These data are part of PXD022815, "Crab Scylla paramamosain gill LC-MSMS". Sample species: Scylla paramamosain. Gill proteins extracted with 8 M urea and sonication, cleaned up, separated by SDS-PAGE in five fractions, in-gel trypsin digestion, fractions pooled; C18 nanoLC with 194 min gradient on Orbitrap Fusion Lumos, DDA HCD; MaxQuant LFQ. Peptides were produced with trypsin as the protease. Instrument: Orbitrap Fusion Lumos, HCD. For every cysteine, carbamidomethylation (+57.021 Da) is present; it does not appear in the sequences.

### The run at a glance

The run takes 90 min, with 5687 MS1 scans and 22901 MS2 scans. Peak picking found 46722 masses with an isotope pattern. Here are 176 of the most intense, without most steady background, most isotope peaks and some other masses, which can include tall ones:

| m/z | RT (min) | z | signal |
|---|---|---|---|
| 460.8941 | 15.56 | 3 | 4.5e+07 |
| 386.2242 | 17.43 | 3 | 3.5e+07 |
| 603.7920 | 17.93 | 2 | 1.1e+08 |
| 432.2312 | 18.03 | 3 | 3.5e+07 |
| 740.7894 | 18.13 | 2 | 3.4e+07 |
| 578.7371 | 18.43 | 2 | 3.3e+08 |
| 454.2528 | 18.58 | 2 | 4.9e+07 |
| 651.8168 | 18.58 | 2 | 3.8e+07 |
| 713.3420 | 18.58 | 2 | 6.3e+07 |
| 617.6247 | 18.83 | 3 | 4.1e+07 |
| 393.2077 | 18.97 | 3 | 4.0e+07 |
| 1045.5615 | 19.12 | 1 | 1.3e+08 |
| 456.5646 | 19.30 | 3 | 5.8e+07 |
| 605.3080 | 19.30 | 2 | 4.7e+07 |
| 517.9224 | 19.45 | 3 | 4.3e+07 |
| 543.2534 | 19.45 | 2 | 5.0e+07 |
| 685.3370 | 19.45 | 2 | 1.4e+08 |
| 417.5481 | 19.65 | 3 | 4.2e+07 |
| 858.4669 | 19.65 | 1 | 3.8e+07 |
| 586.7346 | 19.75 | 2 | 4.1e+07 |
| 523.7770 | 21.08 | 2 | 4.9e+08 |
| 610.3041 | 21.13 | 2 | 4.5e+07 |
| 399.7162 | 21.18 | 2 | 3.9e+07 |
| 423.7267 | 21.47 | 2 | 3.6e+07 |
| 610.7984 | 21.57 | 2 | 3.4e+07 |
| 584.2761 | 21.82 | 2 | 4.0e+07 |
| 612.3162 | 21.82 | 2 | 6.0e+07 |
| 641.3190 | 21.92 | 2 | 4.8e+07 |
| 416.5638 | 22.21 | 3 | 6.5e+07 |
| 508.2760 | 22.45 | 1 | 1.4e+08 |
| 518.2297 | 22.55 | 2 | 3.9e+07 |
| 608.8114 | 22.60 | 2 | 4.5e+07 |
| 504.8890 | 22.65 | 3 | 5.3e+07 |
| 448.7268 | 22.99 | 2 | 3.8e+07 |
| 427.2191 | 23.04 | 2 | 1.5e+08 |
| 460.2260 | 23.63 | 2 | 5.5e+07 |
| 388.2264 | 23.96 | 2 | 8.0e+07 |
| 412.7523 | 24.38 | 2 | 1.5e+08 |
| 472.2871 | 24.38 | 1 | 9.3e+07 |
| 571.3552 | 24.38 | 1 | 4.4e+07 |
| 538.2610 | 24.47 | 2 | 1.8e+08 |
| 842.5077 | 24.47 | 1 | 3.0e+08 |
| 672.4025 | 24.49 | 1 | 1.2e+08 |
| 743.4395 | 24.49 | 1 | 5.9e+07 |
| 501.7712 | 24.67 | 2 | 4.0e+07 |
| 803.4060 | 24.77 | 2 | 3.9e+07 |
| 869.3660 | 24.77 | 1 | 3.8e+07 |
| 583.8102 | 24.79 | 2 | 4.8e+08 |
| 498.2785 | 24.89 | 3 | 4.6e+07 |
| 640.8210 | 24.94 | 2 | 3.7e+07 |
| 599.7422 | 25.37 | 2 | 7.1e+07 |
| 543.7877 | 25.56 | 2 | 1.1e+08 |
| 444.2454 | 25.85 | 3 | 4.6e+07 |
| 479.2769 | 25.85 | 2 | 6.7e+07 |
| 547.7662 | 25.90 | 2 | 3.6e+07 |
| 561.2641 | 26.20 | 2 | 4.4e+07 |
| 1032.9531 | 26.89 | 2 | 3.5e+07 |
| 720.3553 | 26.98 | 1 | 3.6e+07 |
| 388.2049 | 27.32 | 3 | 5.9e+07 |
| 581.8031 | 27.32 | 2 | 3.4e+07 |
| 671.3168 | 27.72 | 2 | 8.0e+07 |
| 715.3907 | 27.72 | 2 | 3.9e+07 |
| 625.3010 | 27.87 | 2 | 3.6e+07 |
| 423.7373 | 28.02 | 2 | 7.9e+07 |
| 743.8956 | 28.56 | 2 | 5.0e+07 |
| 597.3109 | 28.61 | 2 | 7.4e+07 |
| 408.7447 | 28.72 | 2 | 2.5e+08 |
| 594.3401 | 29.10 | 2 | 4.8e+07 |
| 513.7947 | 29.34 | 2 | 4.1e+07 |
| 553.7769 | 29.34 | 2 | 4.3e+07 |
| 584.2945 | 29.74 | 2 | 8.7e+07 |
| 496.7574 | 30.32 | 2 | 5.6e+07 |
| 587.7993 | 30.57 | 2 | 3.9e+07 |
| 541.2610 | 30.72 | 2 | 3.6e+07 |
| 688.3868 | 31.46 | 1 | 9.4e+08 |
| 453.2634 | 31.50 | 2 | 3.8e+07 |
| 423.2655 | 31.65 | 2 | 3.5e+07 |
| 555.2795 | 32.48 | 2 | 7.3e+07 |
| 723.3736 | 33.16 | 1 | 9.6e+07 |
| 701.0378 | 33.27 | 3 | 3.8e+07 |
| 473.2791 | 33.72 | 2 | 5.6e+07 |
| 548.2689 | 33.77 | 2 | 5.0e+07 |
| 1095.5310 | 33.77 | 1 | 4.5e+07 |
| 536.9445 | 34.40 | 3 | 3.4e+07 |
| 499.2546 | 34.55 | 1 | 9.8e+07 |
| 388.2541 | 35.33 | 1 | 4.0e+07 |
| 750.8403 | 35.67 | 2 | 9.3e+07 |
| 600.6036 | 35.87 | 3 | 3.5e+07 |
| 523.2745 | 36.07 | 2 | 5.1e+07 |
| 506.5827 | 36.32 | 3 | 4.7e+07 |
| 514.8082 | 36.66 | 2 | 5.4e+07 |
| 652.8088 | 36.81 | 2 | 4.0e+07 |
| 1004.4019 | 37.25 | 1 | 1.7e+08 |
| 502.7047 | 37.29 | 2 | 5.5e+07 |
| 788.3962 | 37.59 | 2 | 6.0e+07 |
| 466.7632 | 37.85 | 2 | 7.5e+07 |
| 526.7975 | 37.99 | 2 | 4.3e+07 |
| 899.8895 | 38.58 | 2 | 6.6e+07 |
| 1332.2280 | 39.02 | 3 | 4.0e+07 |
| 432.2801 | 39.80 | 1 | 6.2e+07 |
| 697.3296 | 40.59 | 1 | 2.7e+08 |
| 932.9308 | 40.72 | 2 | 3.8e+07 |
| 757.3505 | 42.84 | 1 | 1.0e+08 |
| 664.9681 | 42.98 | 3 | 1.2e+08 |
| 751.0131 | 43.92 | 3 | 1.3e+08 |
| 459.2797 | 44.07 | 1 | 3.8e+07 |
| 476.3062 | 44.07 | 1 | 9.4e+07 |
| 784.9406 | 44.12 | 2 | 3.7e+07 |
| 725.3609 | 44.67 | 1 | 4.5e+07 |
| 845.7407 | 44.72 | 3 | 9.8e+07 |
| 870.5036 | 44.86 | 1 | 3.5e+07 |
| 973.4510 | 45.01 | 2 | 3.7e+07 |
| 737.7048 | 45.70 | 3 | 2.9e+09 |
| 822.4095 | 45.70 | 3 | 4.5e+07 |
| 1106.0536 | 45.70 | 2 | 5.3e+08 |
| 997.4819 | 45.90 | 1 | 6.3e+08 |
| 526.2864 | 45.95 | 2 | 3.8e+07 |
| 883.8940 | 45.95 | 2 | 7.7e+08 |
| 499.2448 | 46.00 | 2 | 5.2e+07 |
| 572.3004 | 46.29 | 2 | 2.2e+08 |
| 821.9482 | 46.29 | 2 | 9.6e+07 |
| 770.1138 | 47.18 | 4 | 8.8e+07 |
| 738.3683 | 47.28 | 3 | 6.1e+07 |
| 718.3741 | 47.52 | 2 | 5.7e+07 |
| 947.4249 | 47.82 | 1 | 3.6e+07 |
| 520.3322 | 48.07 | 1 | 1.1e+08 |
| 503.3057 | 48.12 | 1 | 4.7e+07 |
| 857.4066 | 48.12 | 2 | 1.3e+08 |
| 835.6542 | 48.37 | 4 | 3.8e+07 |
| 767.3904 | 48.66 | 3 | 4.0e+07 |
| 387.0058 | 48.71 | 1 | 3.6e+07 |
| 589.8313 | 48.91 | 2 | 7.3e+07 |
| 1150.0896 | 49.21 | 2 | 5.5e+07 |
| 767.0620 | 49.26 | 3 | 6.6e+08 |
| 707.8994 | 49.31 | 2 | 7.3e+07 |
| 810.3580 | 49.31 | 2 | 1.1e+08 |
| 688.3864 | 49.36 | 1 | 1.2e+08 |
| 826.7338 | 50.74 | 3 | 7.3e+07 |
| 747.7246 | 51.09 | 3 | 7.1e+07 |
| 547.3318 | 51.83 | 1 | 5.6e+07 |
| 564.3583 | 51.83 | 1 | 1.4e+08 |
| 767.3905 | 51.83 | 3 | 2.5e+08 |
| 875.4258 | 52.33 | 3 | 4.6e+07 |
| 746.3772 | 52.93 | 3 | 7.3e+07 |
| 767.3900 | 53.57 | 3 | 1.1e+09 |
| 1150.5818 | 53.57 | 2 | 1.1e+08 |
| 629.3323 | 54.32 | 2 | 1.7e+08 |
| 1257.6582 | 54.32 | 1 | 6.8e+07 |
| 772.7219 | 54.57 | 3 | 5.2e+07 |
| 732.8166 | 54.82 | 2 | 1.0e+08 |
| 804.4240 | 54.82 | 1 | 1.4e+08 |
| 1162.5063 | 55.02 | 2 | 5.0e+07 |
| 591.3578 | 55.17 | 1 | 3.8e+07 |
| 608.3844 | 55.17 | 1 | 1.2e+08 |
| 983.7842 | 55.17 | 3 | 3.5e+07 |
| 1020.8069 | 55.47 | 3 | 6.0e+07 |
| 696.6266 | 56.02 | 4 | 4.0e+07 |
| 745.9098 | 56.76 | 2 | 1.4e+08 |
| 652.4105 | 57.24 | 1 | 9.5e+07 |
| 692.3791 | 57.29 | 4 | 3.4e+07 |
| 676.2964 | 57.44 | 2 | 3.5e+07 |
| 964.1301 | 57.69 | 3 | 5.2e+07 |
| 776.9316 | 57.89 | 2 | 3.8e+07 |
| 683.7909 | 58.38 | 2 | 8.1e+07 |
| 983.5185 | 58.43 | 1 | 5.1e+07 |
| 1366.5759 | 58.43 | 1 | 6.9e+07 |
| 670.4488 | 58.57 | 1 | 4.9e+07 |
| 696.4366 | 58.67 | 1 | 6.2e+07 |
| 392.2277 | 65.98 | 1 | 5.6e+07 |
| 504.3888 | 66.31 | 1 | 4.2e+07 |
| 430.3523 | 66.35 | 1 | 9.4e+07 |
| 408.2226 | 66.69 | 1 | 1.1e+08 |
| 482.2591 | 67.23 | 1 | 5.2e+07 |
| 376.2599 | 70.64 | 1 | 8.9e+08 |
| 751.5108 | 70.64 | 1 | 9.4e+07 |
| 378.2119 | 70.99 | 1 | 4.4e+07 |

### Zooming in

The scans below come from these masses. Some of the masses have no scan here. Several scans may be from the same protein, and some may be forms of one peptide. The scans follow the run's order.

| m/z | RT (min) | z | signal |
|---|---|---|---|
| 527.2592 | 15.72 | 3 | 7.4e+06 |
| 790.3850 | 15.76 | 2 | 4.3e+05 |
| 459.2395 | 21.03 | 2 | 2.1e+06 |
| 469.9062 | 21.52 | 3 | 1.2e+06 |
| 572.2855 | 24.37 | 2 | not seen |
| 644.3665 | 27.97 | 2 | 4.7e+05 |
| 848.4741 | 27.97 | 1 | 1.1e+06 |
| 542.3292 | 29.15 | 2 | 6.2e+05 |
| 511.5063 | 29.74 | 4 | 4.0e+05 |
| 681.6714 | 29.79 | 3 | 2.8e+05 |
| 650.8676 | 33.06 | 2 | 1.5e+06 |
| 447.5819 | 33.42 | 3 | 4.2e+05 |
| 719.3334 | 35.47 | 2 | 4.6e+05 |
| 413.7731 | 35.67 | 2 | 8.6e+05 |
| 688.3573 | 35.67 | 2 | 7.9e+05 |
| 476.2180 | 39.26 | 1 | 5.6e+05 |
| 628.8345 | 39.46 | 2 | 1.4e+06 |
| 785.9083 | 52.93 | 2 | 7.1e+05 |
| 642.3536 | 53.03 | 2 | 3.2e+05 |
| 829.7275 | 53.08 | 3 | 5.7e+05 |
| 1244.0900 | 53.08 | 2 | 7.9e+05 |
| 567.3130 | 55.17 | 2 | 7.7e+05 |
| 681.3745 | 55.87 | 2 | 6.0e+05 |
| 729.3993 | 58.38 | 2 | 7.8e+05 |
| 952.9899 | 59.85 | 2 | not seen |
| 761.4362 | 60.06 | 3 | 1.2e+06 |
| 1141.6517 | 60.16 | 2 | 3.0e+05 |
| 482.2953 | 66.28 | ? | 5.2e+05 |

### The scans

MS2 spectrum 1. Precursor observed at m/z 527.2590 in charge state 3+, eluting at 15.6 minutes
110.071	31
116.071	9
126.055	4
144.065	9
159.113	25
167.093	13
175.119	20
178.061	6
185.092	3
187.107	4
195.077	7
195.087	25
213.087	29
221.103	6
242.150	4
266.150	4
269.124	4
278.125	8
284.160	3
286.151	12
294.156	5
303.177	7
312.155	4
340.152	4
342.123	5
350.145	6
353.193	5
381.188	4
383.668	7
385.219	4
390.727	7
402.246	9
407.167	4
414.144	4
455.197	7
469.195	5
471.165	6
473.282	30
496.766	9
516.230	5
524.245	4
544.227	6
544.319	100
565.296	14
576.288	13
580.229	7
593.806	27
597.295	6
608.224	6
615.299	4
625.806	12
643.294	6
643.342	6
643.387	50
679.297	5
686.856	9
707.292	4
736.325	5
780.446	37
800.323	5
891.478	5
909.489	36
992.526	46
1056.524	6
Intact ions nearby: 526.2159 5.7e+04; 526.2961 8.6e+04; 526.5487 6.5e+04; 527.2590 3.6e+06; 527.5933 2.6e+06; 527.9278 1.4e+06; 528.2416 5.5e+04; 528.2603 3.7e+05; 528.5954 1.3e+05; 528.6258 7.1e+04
Top hit: [Acetyl]-TSVGHM[Oxidation]EHVAAVQR
ID confidence: 0.99
Fragment assignments: 110.07 -> H immonium | 116.07 -> a1 | 144.07 -> b1 | 159.11 -> int SV-28 | 167.09 -> int GH-28 | 175.12 -> y1 | 187.11 -> int SV | 195.09 -> int GH | 213.09 -> b2-18 | 242.15 -> int VAA | 286.15 -> y2-17 | 294.16 -> int VGH | 303.18 -> y2 | 312.16 -> b3-18 | 342.12 -> int GHM[Oxidation] | 381.19 -> int SVGH | 385.22 -> y3-17 | 390.73 -> y7(2+) | 402.25 -> y3 | 414.14 -> int HM[Oxidation]E | 469.20 -> b8(2+) | 471.17 -> int GHM[Oxidation]E | 473.28 -> y4 | 524.25 -> b5 | 544.32 -> y5 | 565.30 -> y10-64(2+) | 593.81 -> y11-64(2+) | 597.30 -> y10(2+) | 625.81 -> y11(2+) | 643.39 -> y6 | 736.33 -> b7-64 | 780.45 -> y7 | 800.32 -> b7 | 891.48 -> y8-18 | 909.49 -> y8 | 992.53 -> y9-64 | 1056.52 -> y9

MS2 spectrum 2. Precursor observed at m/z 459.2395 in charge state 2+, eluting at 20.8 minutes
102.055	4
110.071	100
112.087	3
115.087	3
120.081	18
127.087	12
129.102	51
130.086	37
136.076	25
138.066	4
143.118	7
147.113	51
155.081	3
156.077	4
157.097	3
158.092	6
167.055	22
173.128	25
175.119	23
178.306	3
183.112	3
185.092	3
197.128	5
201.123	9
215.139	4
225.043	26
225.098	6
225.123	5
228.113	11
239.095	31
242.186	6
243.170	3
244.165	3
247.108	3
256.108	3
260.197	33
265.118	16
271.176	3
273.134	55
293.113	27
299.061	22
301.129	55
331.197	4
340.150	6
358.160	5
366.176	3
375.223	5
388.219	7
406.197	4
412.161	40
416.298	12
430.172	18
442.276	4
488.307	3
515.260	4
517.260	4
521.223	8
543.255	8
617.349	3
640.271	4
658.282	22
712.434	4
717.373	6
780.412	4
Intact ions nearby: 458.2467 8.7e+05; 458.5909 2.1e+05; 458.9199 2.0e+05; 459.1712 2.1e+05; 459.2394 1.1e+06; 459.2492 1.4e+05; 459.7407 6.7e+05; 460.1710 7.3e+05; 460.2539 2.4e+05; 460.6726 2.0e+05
Top hit: HYELDLK
ID confidence: 0.99
Fragment assignments: 102.06 -> E immonium | 110.07 -> H immonium | 129.10 -> y1-18 | 130.09 -> y1-17 | 136.08 -> Y immonium | 147.11 -> y1 | 242.19 -> y2-18 | 243.17 -> y2-17 | 260.20 -> y2 | 265.12 -> int YE-28 | 273.13 -> a2 | 293.11 -> int YE | 301.13 -> b2 | 340.15 -> int ELD-18 | 358.16 -> int ELD | 375.22 -> y3 | 406.20 -> int YEL | 412.16 -> b3-18 | 430.17 -> b3 | 488.31 -> y4 | 515.26 -> a4 | 521.22 -> int YELD | 543.26 -> b4 | 617.35 -> y5 | 640.27 -> b5-18 | 658.28 -> b5 | 780.41 -> y6

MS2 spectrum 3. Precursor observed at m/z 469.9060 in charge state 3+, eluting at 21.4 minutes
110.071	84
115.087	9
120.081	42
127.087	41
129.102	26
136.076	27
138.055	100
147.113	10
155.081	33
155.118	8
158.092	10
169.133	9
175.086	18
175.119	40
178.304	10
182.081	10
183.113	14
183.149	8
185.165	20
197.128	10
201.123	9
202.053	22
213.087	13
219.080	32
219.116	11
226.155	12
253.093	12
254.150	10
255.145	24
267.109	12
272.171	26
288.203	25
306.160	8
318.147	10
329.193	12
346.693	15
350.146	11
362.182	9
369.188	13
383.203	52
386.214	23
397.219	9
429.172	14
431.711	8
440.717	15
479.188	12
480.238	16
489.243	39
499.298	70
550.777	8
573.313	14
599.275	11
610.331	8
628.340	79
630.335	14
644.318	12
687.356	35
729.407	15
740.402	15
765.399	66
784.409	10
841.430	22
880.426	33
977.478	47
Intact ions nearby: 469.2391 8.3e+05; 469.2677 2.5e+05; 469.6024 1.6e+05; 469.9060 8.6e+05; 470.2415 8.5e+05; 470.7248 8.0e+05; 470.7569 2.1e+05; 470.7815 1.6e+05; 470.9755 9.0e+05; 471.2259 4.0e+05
Top hit: AM[Oxidation]VLPDHEINPR
ID confidence: 0.99
Fragment assignments: 110.07 -> H immonium | 155.08 -> b2-64 | 158.09 -> y1-17 | 175.12 -> y1 | 213.09 -> int PD | 219.08 -> b2 | 253.09 -> int DH | 254.15 -> b3-64 | 255.15 -> y2-17 | 267.11 -> int HE | 272.17 -> y2 | 306.16 -> y5-17(2+) | 318.15 -> b3 | 350.15 -> int PDH | 369.19 -> y3-17 | 383.20 -> y6(2+) | 386.21 -> y3 | 431.71 -> y7-18(2+) | 440.72 -> y7(2+) | 479.19 -> int PDHE | 480.24 -> y8-18(2+) | 489.24 -> y8(2+) | 499.30 -> y4 | 610.33 -> y5-18 | 628.34 -> y5 | 765.40 -> y6 | 880.43 -> y7 | 977.48 -> y8

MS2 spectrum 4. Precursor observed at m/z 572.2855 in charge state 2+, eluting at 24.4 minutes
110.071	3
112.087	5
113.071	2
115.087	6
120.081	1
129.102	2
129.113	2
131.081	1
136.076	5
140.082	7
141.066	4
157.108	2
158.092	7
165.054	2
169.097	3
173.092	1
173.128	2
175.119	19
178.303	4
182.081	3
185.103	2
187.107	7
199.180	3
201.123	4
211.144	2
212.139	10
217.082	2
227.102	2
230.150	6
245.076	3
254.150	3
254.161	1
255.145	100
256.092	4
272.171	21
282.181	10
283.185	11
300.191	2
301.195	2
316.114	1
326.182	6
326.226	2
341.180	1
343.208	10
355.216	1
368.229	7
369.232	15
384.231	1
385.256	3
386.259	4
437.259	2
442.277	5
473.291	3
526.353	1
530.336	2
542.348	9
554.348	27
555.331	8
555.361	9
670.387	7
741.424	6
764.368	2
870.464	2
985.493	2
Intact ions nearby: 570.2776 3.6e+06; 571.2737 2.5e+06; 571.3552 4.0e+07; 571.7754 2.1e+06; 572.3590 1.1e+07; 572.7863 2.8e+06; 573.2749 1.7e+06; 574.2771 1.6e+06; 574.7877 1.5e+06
Top hit: GTDEADLVPAR
ID confidence: 0.95
Fragment assignments: 112.09 -> R-17 immonium | 129.11 -> R immonium | 131.08 -> a2 | 141.07 -> b2-18 | 157.11 -> y1-18 | 158.09 -> y1-17 | 175.12 -> y1 | 256.09 -> b3-18 | 316.11 -> int DEA | 326.18 -> y3-17 | 343.21 -> y3 | 442.28 -> y4 | 555.36 -> y5 | 670.39 -> y6 | 741.42 -> y7 | 870.46 -> y8 | 985.49 -> y9

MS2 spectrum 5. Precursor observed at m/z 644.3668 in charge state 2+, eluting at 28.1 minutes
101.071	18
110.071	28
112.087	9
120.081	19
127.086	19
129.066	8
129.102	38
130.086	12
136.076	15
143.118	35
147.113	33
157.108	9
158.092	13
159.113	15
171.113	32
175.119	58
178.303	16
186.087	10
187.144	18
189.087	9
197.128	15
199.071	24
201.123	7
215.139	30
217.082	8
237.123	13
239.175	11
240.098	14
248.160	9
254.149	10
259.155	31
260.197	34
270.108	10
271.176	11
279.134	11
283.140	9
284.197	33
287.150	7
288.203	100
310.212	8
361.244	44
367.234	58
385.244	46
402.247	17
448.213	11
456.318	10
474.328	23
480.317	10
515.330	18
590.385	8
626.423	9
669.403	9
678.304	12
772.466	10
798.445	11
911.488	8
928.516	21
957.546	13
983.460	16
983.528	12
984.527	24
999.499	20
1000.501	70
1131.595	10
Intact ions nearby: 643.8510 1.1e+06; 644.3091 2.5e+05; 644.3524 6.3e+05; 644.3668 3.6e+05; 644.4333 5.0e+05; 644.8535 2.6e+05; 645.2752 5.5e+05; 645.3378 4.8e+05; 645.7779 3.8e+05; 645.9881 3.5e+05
Top hit: none found

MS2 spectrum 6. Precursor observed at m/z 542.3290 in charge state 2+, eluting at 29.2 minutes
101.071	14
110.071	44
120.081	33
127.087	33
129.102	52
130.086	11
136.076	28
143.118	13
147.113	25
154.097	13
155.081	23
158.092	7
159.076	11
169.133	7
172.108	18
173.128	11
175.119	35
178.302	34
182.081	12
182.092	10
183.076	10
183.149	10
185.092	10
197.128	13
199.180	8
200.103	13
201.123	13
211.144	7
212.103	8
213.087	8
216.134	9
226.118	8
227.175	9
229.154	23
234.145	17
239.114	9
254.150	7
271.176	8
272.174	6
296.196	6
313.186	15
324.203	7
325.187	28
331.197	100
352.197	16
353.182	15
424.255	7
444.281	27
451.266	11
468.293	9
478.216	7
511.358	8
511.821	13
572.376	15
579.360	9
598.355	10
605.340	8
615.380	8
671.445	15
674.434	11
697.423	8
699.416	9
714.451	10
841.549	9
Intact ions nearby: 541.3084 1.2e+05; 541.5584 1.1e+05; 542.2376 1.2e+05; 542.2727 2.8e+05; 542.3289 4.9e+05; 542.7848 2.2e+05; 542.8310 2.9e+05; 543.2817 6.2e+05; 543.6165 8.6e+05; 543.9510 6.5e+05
Top hit: QAGLVK[Carbamyl]LPSK
ID confidence: 0.90
Fragment assignments: 101.07 -> a1 | 129.10 -> y1-18 | 130.09 -> y1-17 | 147.11 -> y1 | 172.11 -> a2 | 182.09 -> b2-18 | 183.08 -> b2-17 | 200.10 -> b2 | 216.13 -> y2-18 | 234.15 -> y2 | 239.11 -> b3-18 | 313.19 -> y3-18 | 331.20 -> y3 | 352.20 -> b4-18 | 353.18 -> b4-17 | 444.28 -> y4 | 451.27 -> b5-18 | 598.36 -> y5-17 | 615.38 -> y5 | 697.42 -> y6-17 | 714.45 -> y6

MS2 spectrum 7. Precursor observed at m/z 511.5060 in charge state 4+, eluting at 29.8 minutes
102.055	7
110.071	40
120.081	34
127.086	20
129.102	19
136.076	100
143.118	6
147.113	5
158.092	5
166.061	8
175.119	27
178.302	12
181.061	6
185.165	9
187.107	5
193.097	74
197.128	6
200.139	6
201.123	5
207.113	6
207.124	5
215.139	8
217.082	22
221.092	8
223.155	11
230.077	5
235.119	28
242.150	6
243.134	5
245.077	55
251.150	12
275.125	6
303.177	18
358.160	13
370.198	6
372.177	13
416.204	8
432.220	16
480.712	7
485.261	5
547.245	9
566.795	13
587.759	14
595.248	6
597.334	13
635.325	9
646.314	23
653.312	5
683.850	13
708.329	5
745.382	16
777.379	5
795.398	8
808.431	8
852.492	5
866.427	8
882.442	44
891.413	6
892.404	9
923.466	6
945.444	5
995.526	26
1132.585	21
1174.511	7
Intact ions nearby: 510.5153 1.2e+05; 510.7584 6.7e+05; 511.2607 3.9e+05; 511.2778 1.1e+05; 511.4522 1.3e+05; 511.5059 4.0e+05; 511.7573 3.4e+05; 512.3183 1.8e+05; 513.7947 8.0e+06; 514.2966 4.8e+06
Top hit: GYDELVPHHIHVVDEQR
ID confidence: 0.99
Fragment assignments: 102.06 -> E immonium | 110.07 -> H immonium | 136.08 -> Y immonium | 158.09 -> y1-17 | 175.12 -> y1 | 193.10 -> a2 | 197.13 -> int VP | 207.12 -> int PH-28 | 215.14 -> int EL-28 | 217.08 -> int DE-28 | 221.09 -> b2 | 223.16 -> int HI-28 | 235.12 -> int PH | 243.13 -> int EL | 245.08 -> int DE | 251.15 -> int HI | 275.13 -> int HH | 303.18 -> y2 | 358.16 -> int DEL | 372.18 -> int PHH | 432.22 -> y3 | 485.26 -> int PHHI | 547.25 -> y4 | 566.80 -> y9(2+) | 635.33 -> y10(2+) | 646.31 -> y5 | 683.85 -> y11(2+) | 745.38 -> y6 | 882.44 -> y7 | 995.53 -> y8 | 1132.59 -> y9

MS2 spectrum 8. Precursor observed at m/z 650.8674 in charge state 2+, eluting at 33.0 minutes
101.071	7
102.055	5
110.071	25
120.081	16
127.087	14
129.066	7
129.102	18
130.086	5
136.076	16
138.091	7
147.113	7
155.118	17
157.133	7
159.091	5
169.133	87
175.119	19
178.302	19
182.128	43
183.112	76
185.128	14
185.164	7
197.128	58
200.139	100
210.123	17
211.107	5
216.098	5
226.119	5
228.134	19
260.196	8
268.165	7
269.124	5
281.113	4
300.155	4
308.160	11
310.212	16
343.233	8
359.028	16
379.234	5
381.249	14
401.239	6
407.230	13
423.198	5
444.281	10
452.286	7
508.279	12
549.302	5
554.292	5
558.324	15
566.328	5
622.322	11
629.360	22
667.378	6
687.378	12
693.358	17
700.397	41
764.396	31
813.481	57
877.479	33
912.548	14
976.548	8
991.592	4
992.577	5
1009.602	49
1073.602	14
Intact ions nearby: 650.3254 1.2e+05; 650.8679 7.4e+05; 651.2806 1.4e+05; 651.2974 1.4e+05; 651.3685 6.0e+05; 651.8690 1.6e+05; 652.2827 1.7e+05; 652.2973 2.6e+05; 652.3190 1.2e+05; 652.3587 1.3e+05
Top hit: QVPVIAANTM[Oxidation]LK
ID confidence: 0.99
Fragment assignments: 101.07 -> a1 | 129.10 -> y1-18 | 130.09 -> y1-17 | 147.11 -> y1 | 200.14 -> a2 | 210.12 -> b2-18 | 211.11 -> b2-17 | 228.13 -> b2 | 260.20 -> y2 | 308.16 -> b3-17 | 310.21 -> int PVI | 343.23 -> y3-64 | 381.25 -> int PVIA | 407.23 -> y3 | 444.28 -> y4-64 | 452.29 -> int PVIAA | 508.28 -> y4 | 558.32 -> y5-64 | 566.33 -> int PVIAAN | 622.32 -> y5 | 629.36 -> y6-64 | 693.36 -> y6 | 700.40 -> y7-64 | 764.40 -> y7 | 813.48 -> y8-64 | 877.48 -> y8 | 912.55 -> y9-64 | 976.55 -> y9 | 1009.60 -> y10-64 | 1073.60 -> y10

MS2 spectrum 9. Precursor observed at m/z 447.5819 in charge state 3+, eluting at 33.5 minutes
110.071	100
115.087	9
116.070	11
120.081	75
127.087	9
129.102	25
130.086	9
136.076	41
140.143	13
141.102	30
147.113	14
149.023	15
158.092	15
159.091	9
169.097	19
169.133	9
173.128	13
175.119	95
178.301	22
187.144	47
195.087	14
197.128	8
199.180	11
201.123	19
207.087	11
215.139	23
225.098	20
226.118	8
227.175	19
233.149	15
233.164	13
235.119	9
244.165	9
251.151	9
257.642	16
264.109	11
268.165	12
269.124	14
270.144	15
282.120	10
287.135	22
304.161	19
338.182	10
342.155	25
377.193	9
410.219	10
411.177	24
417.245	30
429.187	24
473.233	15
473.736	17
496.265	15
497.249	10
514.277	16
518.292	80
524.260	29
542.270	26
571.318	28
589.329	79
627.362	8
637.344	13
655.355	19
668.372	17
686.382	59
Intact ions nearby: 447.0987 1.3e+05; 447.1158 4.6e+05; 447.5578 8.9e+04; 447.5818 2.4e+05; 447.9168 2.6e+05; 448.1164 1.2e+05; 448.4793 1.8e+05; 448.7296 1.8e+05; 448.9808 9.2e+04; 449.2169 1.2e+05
Top hit: FGHSLLPATIER
ID confidence: 0.99
Fragment assignments: 110.07 -> H immonium | 120.08 -> F immonium | 141.10 -> int PA-28 | 158.09 -> y1-17 | 169.10 -> int PA | 173.13 -> int SL-28 | 175.12 -> y1 | 187.14 -> int TI-28 | 195.09 -> int GH | 197.13 -> int TI-18 | 199.18 -> int LL-28 | 201.12 -> int SL | 207.09 -> int HS-18 | 215.14 -> int TI | 225.10 -> int HS | 227.18 -> int LL | 264.11 -> int GHS-18 | 270.14 -> int PAT | 282.12 -> int GHS | 287.14 -> y2-17 | 304.16 -> y2 | 338.18 -> int HSL | 342.16 -> b3 | 411.18 -> b4-18 | 417.25 -> y3 | 429.19 -> b4 | 514.28 -> a5 | 518.29 -> y4 | 524.26 -> b5-18 | 542.27 -> b5 | 571.32 -> y5-18 | 589.33 -> y5 | 627.36 -> a6 | 637.34 -> b6-18 | 655.36 -> b6 | 668.37 -> y6-18 | 686.38 -> y6

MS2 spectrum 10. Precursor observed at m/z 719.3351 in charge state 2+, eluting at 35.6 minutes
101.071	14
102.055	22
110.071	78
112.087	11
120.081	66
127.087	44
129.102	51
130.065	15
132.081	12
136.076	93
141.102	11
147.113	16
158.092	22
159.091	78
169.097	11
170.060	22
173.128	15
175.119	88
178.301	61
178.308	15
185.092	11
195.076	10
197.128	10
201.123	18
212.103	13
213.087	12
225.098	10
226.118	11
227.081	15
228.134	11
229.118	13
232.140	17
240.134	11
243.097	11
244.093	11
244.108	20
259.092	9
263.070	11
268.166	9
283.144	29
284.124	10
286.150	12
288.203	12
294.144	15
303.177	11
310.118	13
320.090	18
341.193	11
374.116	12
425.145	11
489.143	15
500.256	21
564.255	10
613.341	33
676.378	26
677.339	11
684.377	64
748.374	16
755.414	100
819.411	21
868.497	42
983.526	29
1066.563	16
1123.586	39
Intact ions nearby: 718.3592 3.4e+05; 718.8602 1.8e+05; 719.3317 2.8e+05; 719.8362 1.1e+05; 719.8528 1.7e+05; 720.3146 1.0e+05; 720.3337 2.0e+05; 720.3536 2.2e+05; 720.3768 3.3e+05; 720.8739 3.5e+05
Top hit: WGM[Oxidation]DLAAINM[Oxidation]QR
ID confidence: 0.95
Fragment assignments: 101.07 -> Q immonium | 112.09 -> R-17 immonium | 158.09 -> y1-17 | 159.09 -> W immonium | 175.12 -> y1 | 244.11 -> b2 | 286.15 -> y2-17 | 303.18 -> y2 | 500.26 -> y4-64 | 564.26 -> y4 | 613.34 -> y5-64 | 677.34 -> y5 | 684.38 -> y6-64 | 748.37 -> y6 | 755.41 -> y7-64 | 819.41 -> y7 | 868.50 -> y8-64 | 983.53 -> y9-64

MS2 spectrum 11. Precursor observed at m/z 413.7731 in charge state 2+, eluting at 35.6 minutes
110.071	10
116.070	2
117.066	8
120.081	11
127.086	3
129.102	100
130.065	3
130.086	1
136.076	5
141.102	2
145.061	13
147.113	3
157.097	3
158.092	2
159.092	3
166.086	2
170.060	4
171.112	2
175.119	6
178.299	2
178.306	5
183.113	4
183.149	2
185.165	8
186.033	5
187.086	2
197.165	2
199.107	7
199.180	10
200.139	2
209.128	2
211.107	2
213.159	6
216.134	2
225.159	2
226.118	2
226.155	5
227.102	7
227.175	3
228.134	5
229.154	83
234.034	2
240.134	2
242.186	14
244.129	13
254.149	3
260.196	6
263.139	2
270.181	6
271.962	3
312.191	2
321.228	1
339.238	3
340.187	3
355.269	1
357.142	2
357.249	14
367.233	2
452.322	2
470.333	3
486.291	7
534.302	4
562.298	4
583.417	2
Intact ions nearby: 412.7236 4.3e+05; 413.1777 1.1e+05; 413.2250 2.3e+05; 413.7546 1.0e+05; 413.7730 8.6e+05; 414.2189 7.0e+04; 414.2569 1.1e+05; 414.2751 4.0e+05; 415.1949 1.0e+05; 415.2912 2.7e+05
Top hit: KDLLPLK
ID confidence: 0.85
Other contenders: something else 0.15
Fragment assignments: 129.10 -> y1-18 | 130.09 -> y1-17 | 147.11 -> y1 | 216.13 -> a2 | 226.12 -> b2-18 | 227.10 -> b2-17 | 242.19 -> y2-18 | 244.13 -> b2 | 260.20 -> y2 | 339.24 -> y3-18 | 340.19 -> b3-17 | 357.25 -> y3 | 452.32 -> y4-18 | 470.33 -> y4 | 583.42 -> y5

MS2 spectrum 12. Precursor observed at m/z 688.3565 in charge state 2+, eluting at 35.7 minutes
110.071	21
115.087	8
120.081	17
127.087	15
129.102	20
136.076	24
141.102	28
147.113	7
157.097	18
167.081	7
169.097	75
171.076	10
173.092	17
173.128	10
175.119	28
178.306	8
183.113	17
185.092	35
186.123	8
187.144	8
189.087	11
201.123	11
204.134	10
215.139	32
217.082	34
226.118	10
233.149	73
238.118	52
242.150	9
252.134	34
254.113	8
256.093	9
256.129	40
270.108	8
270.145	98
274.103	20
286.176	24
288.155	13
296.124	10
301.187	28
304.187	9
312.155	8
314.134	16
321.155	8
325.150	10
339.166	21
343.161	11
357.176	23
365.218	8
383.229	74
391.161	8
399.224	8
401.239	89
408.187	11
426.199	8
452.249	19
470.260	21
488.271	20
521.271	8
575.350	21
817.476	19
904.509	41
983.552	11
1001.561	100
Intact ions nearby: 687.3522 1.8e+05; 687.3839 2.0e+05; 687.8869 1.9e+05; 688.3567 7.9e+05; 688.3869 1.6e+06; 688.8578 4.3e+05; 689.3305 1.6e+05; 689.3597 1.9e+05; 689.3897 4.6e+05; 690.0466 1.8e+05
Top hit: TDGTPSEISVTLR
ID confidence: 0.99
Fragment assignments: 175.12 -> y1 | 189.09 -> a2 | 217.08 -> b2 | 256.09 -> b3-18 | 274.10 -> b3 | 575.35 -> y5 | 817.48 -> y7 | 904.51 -> y8 | 983.55 -> y9-18 | 1001.56 -> y9

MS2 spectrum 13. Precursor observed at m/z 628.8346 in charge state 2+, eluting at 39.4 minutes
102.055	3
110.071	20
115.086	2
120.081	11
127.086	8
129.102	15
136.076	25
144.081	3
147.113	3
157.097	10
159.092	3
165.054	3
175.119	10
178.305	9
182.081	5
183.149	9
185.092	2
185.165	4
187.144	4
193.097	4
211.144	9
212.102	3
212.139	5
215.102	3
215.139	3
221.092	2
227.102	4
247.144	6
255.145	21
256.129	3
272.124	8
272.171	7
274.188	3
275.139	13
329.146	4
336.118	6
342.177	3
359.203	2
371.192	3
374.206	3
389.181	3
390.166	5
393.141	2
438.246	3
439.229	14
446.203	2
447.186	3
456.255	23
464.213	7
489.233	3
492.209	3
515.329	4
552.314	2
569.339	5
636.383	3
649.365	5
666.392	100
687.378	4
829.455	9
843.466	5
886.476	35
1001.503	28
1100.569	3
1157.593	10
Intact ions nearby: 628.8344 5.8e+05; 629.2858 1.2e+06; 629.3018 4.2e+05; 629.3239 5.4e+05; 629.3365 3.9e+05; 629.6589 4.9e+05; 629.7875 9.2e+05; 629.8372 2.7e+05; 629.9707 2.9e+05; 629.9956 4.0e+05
Top hit: VGVDGYPLPSPR
ID confidence: 0.99
Fragment assignments: 129.10 -> a2 | 136.08 -> Y immonium | 157.10 -> b2 | 175.12 -> y1 | 183.15 -> int PL-28 | 185.09 -> int PS | 193.10 -> int GY-28 | 211.14 -> int PL | 215.10 -> int VD | 221.09 -> int GY | 255.15 -> y2-17 | 272.12 -> int GVD | 272.17 -> y2 | 329.15 -> int GVDG | 336.12 -> int DGY | 342.18 -> y3-17 | 359.20 -> y3 | 371.19 -> b4 | 374.21 -> int YPL | 438.25 -> y4-18 | 439.23 -> y4-17 | 456.26 -> y4 | 552.31 -> y5-17 | 569.34 -> y5 | 649.37 -> y6-17 | 666.39 -> y6 | 829.46 -> y7 | 886.48 -> y8 | 1001.50 -> y9 | 1100.57 -> y10 | 1157.59 -> y11

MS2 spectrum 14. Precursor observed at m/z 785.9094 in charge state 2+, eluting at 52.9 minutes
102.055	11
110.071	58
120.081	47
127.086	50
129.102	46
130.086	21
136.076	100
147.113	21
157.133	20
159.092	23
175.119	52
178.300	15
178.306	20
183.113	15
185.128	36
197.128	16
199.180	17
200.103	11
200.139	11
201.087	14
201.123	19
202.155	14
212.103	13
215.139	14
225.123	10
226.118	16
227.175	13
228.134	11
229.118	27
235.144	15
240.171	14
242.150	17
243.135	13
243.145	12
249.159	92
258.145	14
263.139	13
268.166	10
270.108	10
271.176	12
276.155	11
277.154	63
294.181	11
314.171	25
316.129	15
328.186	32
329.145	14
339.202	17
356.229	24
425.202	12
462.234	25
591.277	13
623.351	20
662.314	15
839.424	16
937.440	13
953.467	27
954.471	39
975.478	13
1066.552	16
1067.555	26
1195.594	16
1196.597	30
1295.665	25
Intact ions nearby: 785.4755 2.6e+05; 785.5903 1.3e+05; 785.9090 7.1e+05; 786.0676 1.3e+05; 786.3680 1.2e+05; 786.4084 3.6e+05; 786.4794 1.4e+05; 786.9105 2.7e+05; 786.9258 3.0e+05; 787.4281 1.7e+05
Top hit: LYVEINSETSFLR
ID confidence: 0.99
Fragment assignments: 102.06 -> E immonium | 120.08 -> F immonium | 136.08 -> Y immonium | 175.12 -> y1 | 249.16 -> a2 | 271.18 -> y2-17 | 277.15 -> b2 | 623.35 -> y5 | 839.42 -> y7 | 953.47 -> y8 | 1066.55 -> y9 | 1195.59 -> y10

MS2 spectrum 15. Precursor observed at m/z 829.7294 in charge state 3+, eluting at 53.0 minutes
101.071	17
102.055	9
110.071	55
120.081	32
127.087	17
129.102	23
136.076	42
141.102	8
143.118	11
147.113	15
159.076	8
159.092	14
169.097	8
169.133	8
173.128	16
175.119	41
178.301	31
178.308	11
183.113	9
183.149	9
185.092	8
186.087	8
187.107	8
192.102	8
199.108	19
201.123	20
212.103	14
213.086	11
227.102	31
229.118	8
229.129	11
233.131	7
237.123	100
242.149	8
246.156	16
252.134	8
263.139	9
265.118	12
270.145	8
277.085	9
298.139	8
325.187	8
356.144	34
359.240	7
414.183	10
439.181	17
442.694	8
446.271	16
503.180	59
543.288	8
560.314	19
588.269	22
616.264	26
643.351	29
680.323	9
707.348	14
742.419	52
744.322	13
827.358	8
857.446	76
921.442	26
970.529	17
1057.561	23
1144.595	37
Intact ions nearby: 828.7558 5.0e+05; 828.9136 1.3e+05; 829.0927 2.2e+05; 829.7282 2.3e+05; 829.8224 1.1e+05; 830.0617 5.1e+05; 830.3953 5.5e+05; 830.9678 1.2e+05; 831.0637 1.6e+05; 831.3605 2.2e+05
Top hit: TYPEEM[Oxidation]IQTGISSIDVM[Oxidation]NSIAR
ID confidence: 0.90
Fragment assignments: 101.07 -> Q immonium | 102.06 -> E immonium | 136.08 -> Y immonium | 175.12 -> y1 | 229.13 -> y2-17 | 237.12 -> a2 | 246.16 -> y2 | 265.12 -> b2 | 356.14 -> int PEE | 359.24 -> y3 | 446.27 -> y4 | 503.18 -> int PEEM[Oxidation] | 543.29 -> y5-17 | 560.31 -> y5 | 616.26 -> int PEEM[Oxidation]I | 643.35 -> y6-64 | 707.35 -> y6 | 742.42 -> y7-64 | 744.32 -> int PEEM[Oxidation]IQ | 857.45 -> y8-64 | 921.44 -> y8 | 970.53 -> y9-64 | 1057.56 -> y10-64 | 1144.60 -> y11-64

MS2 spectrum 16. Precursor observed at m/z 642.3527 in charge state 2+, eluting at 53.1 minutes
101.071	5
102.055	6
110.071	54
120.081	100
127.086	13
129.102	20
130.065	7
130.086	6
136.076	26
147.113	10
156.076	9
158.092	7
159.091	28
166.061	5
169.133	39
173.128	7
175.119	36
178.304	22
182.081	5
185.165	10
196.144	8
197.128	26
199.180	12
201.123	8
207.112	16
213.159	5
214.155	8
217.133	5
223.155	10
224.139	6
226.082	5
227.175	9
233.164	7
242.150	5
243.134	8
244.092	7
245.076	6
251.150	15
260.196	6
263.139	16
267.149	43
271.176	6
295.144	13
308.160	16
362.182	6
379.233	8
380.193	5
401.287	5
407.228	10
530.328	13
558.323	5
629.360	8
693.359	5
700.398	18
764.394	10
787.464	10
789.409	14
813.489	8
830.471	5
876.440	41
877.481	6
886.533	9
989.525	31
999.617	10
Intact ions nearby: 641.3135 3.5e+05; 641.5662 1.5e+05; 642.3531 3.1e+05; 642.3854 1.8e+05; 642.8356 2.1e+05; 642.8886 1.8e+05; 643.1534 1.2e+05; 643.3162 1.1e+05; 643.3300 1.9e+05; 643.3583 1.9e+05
Relative to scan 8, this peptide measures about 17.03 Da lighter. The peaks in common include scan 8's y1, y2, y6 and y7.
Top hit: [Gln->pyro-Glu]-QVPVIAANTM[Oxidation]LK
ID confidence: 0.90
Fragment assignments: 101.07 -> Q immonium | 129.10 -> y1-18 | 130.09 -> y1-17 | 147.11 -> y1 | 260.20 -> y2 | 308.16 -> b3 | 379.23 -> a4 | 407.23 -> b4 | 558.32 -> y5-64 | 629.36 -> y6-64 | 693.36 -> y6 | 700.40 -> y7-64 | 764.39 -> y7 | 877.48 -> b9

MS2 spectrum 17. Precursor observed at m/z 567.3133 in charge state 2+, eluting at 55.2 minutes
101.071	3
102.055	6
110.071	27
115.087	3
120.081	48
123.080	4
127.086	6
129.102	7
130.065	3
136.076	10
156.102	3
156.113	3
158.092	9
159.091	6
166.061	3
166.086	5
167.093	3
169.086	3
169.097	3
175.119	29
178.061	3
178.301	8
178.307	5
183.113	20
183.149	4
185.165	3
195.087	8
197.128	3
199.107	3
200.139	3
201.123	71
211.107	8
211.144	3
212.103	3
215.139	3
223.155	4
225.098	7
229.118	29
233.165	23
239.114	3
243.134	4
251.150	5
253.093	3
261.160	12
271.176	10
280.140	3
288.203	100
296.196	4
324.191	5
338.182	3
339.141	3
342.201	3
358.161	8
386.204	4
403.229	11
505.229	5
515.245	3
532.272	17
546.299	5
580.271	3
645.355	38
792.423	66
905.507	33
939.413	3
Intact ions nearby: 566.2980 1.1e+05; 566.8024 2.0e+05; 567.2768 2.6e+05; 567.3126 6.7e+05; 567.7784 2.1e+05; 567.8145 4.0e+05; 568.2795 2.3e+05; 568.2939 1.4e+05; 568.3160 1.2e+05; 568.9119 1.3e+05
Top hit: EVIFLEDLR
ID confidence: 0.99
Fragment assignments: 102.06 -> a1 | 120.08 -> F immonium | 158.09 -> y1-17 | 175.12 -> y1 | 201.12 -> a2 | 211.11 -> b2-18 | 215.14 -> int LE-28 | 229.12 -> b2 | 233.17 -> int IF-28 | 243.13 -> int LE | 261.16 -> int IF | 271.18 -> y2-17 | 288.20 -> y2 | 324.19 -> b3-18 | 342.20 -> b3 | 358.16 -> int LED | 386.20 -> y3-17 | 403.23 -> y3 | 505.23 -> int FLED | 515.25 -> y4-17 | 532.27 -> y4 | 645.36 -> y5 | 792.42 -> y6 | 905.51 -> y7

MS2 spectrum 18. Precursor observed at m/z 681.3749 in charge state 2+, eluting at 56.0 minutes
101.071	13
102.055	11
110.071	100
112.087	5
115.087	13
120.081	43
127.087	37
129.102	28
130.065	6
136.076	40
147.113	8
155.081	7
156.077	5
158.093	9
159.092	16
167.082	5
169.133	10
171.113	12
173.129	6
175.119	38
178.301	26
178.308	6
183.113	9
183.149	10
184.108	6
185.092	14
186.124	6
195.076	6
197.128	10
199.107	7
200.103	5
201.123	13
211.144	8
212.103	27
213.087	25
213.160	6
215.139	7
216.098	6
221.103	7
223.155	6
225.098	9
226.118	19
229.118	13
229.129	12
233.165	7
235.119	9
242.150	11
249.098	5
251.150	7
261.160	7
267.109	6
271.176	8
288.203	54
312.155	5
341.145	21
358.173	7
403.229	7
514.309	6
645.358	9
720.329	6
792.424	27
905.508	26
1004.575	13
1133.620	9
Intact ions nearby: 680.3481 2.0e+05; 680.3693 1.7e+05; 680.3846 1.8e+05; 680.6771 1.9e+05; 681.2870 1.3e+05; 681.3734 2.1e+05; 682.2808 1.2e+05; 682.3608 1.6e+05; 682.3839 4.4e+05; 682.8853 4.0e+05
Against scan 17, this peptide measures about 228.12 Da heavier. Shared peaks include that scan's y1, y2, y3, y5, y6 and y7.
Top hit: GK[Carbamyl]EVIFLEDLR
ID confidence: 0.65
Other contenders: [Carbamyl]-GKEVIFLEDLR 0.25
Same sequence; the site is what is uncertain.
Fragment assignments (best match): 102.06 -> E immonium | 112.09 -> R-17 immonium | 120.08 -> F immonium | 158.09 -> y1-17 | 175.12 -> y1 | 212.10 -> b2-17 | 229.13 -> b2 | 271.18 -> y2-17 | 288.20 -> y2 | 341.15 -> b3-17 | 358.17 -> b3 | 403.23 -> y3 | 645.36 -> y5 | 792.42 -> y6 | 905.51 -> y7 | 1004.58 -> y8 | 1133.62 -> y9

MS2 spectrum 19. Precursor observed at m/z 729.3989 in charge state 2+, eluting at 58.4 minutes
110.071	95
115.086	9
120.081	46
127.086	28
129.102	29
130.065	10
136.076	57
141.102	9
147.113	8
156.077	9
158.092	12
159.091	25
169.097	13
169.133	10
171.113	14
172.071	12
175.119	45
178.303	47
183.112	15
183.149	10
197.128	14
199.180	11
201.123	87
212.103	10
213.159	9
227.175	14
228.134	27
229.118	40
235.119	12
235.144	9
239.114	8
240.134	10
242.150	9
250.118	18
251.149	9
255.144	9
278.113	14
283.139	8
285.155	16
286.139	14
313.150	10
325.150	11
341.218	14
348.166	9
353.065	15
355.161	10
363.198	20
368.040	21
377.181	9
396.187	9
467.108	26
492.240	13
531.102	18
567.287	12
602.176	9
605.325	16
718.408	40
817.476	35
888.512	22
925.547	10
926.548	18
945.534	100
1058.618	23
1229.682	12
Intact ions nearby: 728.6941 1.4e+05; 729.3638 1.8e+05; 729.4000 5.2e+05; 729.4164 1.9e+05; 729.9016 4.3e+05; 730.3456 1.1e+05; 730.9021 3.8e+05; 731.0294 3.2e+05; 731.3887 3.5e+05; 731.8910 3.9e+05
Top hit: DLGNLGAVLIETSR
ID confidence: 0.99
Fragment assignments: 158.09 -> y1-17 | 175.12 -> y1 | 201.12 -> a2 | 228.13 -> int GAV | 229.12 -> b2 | 242.15 -> int LGA | 285.16 -> int LGN | 286.14 -> b3 | 341.22 -> int LGAV | 363.20 -> y3 | 492.24 -> y4 | 605.33 -> y5 | 718.41 -> y6 | 817.48 -> y7 | 888.51 -> y8 | 945.53 -> y9 | 1058.62 -> y10 | 1229.68 -> y12

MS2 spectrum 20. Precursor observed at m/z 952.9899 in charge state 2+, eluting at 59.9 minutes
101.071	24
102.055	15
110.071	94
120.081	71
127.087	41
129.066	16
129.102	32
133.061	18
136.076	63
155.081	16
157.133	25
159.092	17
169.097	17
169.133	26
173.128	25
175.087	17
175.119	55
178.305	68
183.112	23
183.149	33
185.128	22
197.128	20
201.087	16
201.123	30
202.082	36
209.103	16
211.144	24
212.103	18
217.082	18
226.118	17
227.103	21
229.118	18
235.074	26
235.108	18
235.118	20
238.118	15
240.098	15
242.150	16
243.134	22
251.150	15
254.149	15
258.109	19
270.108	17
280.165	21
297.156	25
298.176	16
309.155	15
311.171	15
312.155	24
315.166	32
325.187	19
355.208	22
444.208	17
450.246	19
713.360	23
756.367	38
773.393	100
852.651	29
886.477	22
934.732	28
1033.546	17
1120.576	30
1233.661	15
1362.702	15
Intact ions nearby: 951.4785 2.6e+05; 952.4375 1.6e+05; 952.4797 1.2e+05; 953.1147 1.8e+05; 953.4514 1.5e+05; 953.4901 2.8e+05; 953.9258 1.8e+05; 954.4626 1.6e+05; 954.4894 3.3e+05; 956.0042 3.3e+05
Top hit: NSIEVELSFLPPEFQR
ID confidence: 0.99
Fragment assignments: 101.07 -> Q immonium | 102.06 -> E immonium | 120.08 -> F immonium | 175.12 -> y1 | 202.08 -> b2 | 297.16 -> b3-18 | 315.17 -> b3 | 444.21 -> b4 | 450.25 -> y3 | 756.37 -> y6-17 | 773.39 -> y6 | 886.48 -> y7 | 1033.55 -> y8 | 1120.58 -> y9 | 1233.66 -> y10 | 1362.70 -> y11

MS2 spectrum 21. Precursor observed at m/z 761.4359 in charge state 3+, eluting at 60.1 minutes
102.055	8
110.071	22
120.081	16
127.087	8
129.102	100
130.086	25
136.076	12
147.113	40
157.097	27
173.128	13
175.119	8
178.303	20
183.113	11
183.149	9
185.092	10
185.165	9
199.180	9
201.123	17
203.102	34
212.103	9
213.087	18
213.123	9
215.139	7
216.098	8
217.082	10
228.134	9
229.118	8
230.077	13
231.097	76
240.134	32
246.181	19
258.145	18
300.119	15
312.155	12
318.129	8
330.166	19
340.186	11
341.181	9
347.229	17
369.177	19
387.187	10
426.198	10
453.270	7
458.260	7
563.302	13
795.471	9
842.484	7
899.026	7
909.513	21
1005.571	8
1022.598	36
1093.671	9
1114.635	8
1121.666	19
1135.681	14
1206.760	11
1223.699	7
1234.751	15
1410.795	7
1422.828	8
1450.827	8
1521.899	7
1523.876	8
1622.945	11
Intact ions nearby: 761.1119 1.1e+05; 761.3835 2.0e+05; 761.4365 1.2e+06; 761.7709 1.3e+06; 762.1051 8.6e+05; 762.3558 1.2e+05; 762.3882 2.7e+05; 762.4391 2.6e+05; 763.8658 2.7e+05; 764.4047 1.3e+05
Top hit: GVTEVLNTVVRPIEIVSETVK
ID confidence: 0.99
Fragment assignments: 102.06 -> E immonium | 129.10 -> a2 | 130.09 -> y1-17 | 147.11 -> y1 | 157.10 -> b2 | 240.13 -> b3-18 | 246.18 -> y2 | 258.15 -> b3 | 300.12 -> int SET-18 | 312.16 -> int VTE-18 | 318.13 -> int SET | 330.17 -> int VTE | 340.19 -> int PIE | 347.23 -> y3 | 369.18 -> b4-18 | 387.19 -> b4 | 453.27 -> int PIEI | 458.26 -> y4-18 | 563.30 -> y5 | 842.48 -> y15(2+) | 899.03 -> y16(2+) | 1114.64 -> y10

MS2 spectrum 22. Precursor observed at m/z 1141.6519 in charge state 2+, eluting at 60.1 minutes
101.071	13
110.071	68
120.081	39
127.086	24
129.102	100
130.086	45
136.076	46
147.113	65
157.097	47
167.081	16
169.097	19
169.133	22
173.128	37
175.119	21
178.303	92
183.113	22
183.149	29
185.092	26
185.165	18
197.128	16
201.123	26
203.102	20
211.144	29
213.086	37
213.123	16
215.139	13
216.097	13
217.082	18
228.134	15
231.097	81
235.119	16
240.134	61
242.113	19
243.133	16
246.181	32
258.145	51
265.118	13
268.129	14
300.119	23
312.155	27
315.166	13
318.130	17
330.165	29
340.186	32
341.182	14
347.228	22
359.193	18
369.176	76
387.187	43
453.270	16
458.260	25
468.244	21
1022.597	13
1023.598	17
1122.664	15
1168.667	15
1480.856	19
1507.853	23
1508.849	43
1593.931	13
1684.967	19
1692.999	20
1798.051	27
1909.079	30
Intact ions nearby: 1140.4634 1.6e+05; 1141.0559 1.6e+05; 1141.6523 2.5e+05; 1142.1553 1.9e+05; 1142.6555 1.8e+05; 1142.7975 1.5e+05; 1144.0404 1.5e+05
The same neutral mass as scan 21, at another charge and at about the same time. Recurring here: scan 21's b2, b3, b4, y1, y2 and y3.
Top hit: GVTEVLNTVVRPIEIVSETVK
ID confidence: 0.90
Fragment assignments: 129.10 -> a2 | 130.09 -> y1-17 | 147.11 -> y1 | 157.10 -> b2 | 240.13 -> b3-18 | 246.18 -> y2 | 258.15 -> b3 | 300.12 -> int SET-18 | 312.16 -> int VTE-18 | 315.17 -> int NTV | 318.13 -> int SET | 330.17 -> int VTE | 340.19 -> int PIE | 347.23 -> y3 | 359.19 -> a4 | 369.18 -> b4-18 | 387.19 -> b4 | 453.27 -> int PIEI | 458.26 -> y4-18 | 468.24 -> b5-18 | 1168.67 -> b11 | 1507.85 -> b14

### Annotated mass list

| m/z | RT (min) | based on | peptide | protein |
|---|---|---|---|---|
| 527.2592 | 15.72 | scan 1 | [Acetyl]-TSVGHM[Oxidation]EHVAAVQR | Vacuolar proton pump subunit B (A0A168SAB3) |
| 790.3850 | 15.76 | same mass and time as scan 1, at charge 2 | [Acetyl]-TSVGHM[Oxidation]EHVAAVQR | Vacuolar proton pump subunit B (A0A168SAB3) |
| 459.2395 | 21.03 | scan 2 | HYELDLK | Discoidal lipoprotein and beta-glucan binding protein (A0A7T1ND56) |
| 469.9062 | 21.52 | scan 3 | AM[Oxidation]VLPDHEINPR | Chorion peroxidase (A0AAW0UJ18) |
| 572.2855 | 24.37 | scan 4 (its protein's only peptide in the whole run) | GTDEADLVPAR | Chromo domain-containing protein (A0AAW0UYR5) (rests on one peptide) |
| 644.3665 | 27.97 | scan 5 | unlabelled | - |
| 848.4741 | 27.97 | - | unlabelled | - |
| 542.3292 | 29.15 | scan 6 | QAGLVK[Carbamyl]LPSK | Vacuolar proton pump subunit B (A0A168SAB3) |
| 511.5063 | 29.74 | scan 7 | GYDELVPHHIHVVDEQR | Glycogen debranching enzyme (A0AAW0SGA8) |
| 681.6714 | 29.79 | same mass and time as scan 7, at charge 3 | GYDELVPHHIHVVDEQR | Glycogen debranching enzyme (A0AAW0SGA8) |
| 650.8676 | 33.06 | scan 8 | QVPVIAANTM[Oxidation]LK | Proteasome subunit beta (A0AAW0STV1) |
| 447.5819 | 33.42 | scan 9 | FGHSLLPATIER | Chorion peroxidase (A0AAW0UJ18) |
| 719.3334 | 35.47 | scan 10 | WGM[Oxidation]DLAAINM[Oxidation]QR | Chorion peroxidase (A0AAW0UJ18) |
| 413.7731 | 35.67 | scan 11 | KDLLPLK | Chorion peroxidase (A0AAW0UJ18) |
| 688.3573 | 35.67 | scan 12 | TDGTPSEISVTLR | Alpha-galactosidase (A0AAW0SID6) |
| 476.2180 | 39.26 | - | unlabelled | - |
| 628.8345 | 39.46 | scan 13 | VGVDGYPLPSPR | Chorion peroxidase (A0AAW0UJ18) |
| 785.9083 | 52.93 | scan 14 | LYVEINSETSFLR | Discoidal lipoprotein and beta-glucan binding protein (A0A7T1ND56) |
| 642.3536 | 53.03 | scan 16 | [Gln->pyro-Glu]-QVPVIAANTM[Oxidation]LK | Proteasome subunit beta (A0AAW0STV1) |
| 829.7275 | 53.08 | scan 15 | TYPEEM[Oxidation]IQTGISSIDVM[Oxidation]NSIAR | Vacuolar proton pump subunit B (A0A168SAB3) |
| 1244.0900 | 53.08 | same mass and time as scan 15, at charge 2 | TYPEEM[Oxidation]IQTGISSIDVM[Oxidation]NSIAR | Vacuolar proton pump subunit B (A0A168SAB3) |
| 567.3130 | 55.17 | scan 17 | EVIFLEDLR | CHK kinase-like domain-containing protein (A0AAW0SJG3) |
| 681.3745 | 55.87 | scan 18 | GK[Carbamyl]EVIFLEDLR (site uncertain) | CHK kinase-like domain-containing protein (A0AAW0SJG3) |
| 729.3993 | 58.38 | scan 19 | DLGNLGAVLIETSR | Chorion peroxidase (A0AAW0UJ18) |
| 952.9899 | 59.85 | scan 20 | NSIEVELSFLPPEFQR | Discoidal lipoprotein and beta-glucan binding protein (A0A7T1ND56) |
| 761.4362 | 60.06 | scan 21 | GVTEVLNTVVRPIEIVSETVK | Proteasome subunit beta (A0AAW0STV1) |
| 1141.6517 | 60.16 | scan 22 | GVTEVLNTVVRPIEIVSETVK | Proteasome subunit beta (A0AAW0STV1) |
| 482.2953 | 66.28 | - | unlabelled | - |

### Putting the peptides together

- Scans 1, 6 and 15: 3 peptides of Vacuolar proton pump subunit B (O3P69_012362, A0A168SAB3). These scans cover residues 2-15, 142-163 and 187-196 of its 489 residues.
- Scans 2, 14 and 20: 3 peptides of Discoidal lipoprotein and beta-glucan binding protein (A0A7T1ND56). These scans cover residues 3118-3124, 3585-3600 and 3920-3932 of its 4831 residues.
- Scans 3, 9, 10, 11, 13 and 19: 6 peptides of Chorion peroxidase (O3P69_004221, A0AAW0UJ18). These scans cover residues 125-138, 222-233, 375-381, 507-518, 582-593 and 722-733 of its 765 residues.
- Scans 8, 16, 21 and 22: 2 peptides of Proteasome subunit beta (O3P69_013963, A0AAW0STV1). These scans cover residues 110-121 and 244-264 of its 274 residues.
- Scans 17 and 18: 2 peptides of CHK kinase-like domain-containing protein (O3P69_017779, A0AAW0SJG3). These scans cover residues 139-149 of its 1230 residues.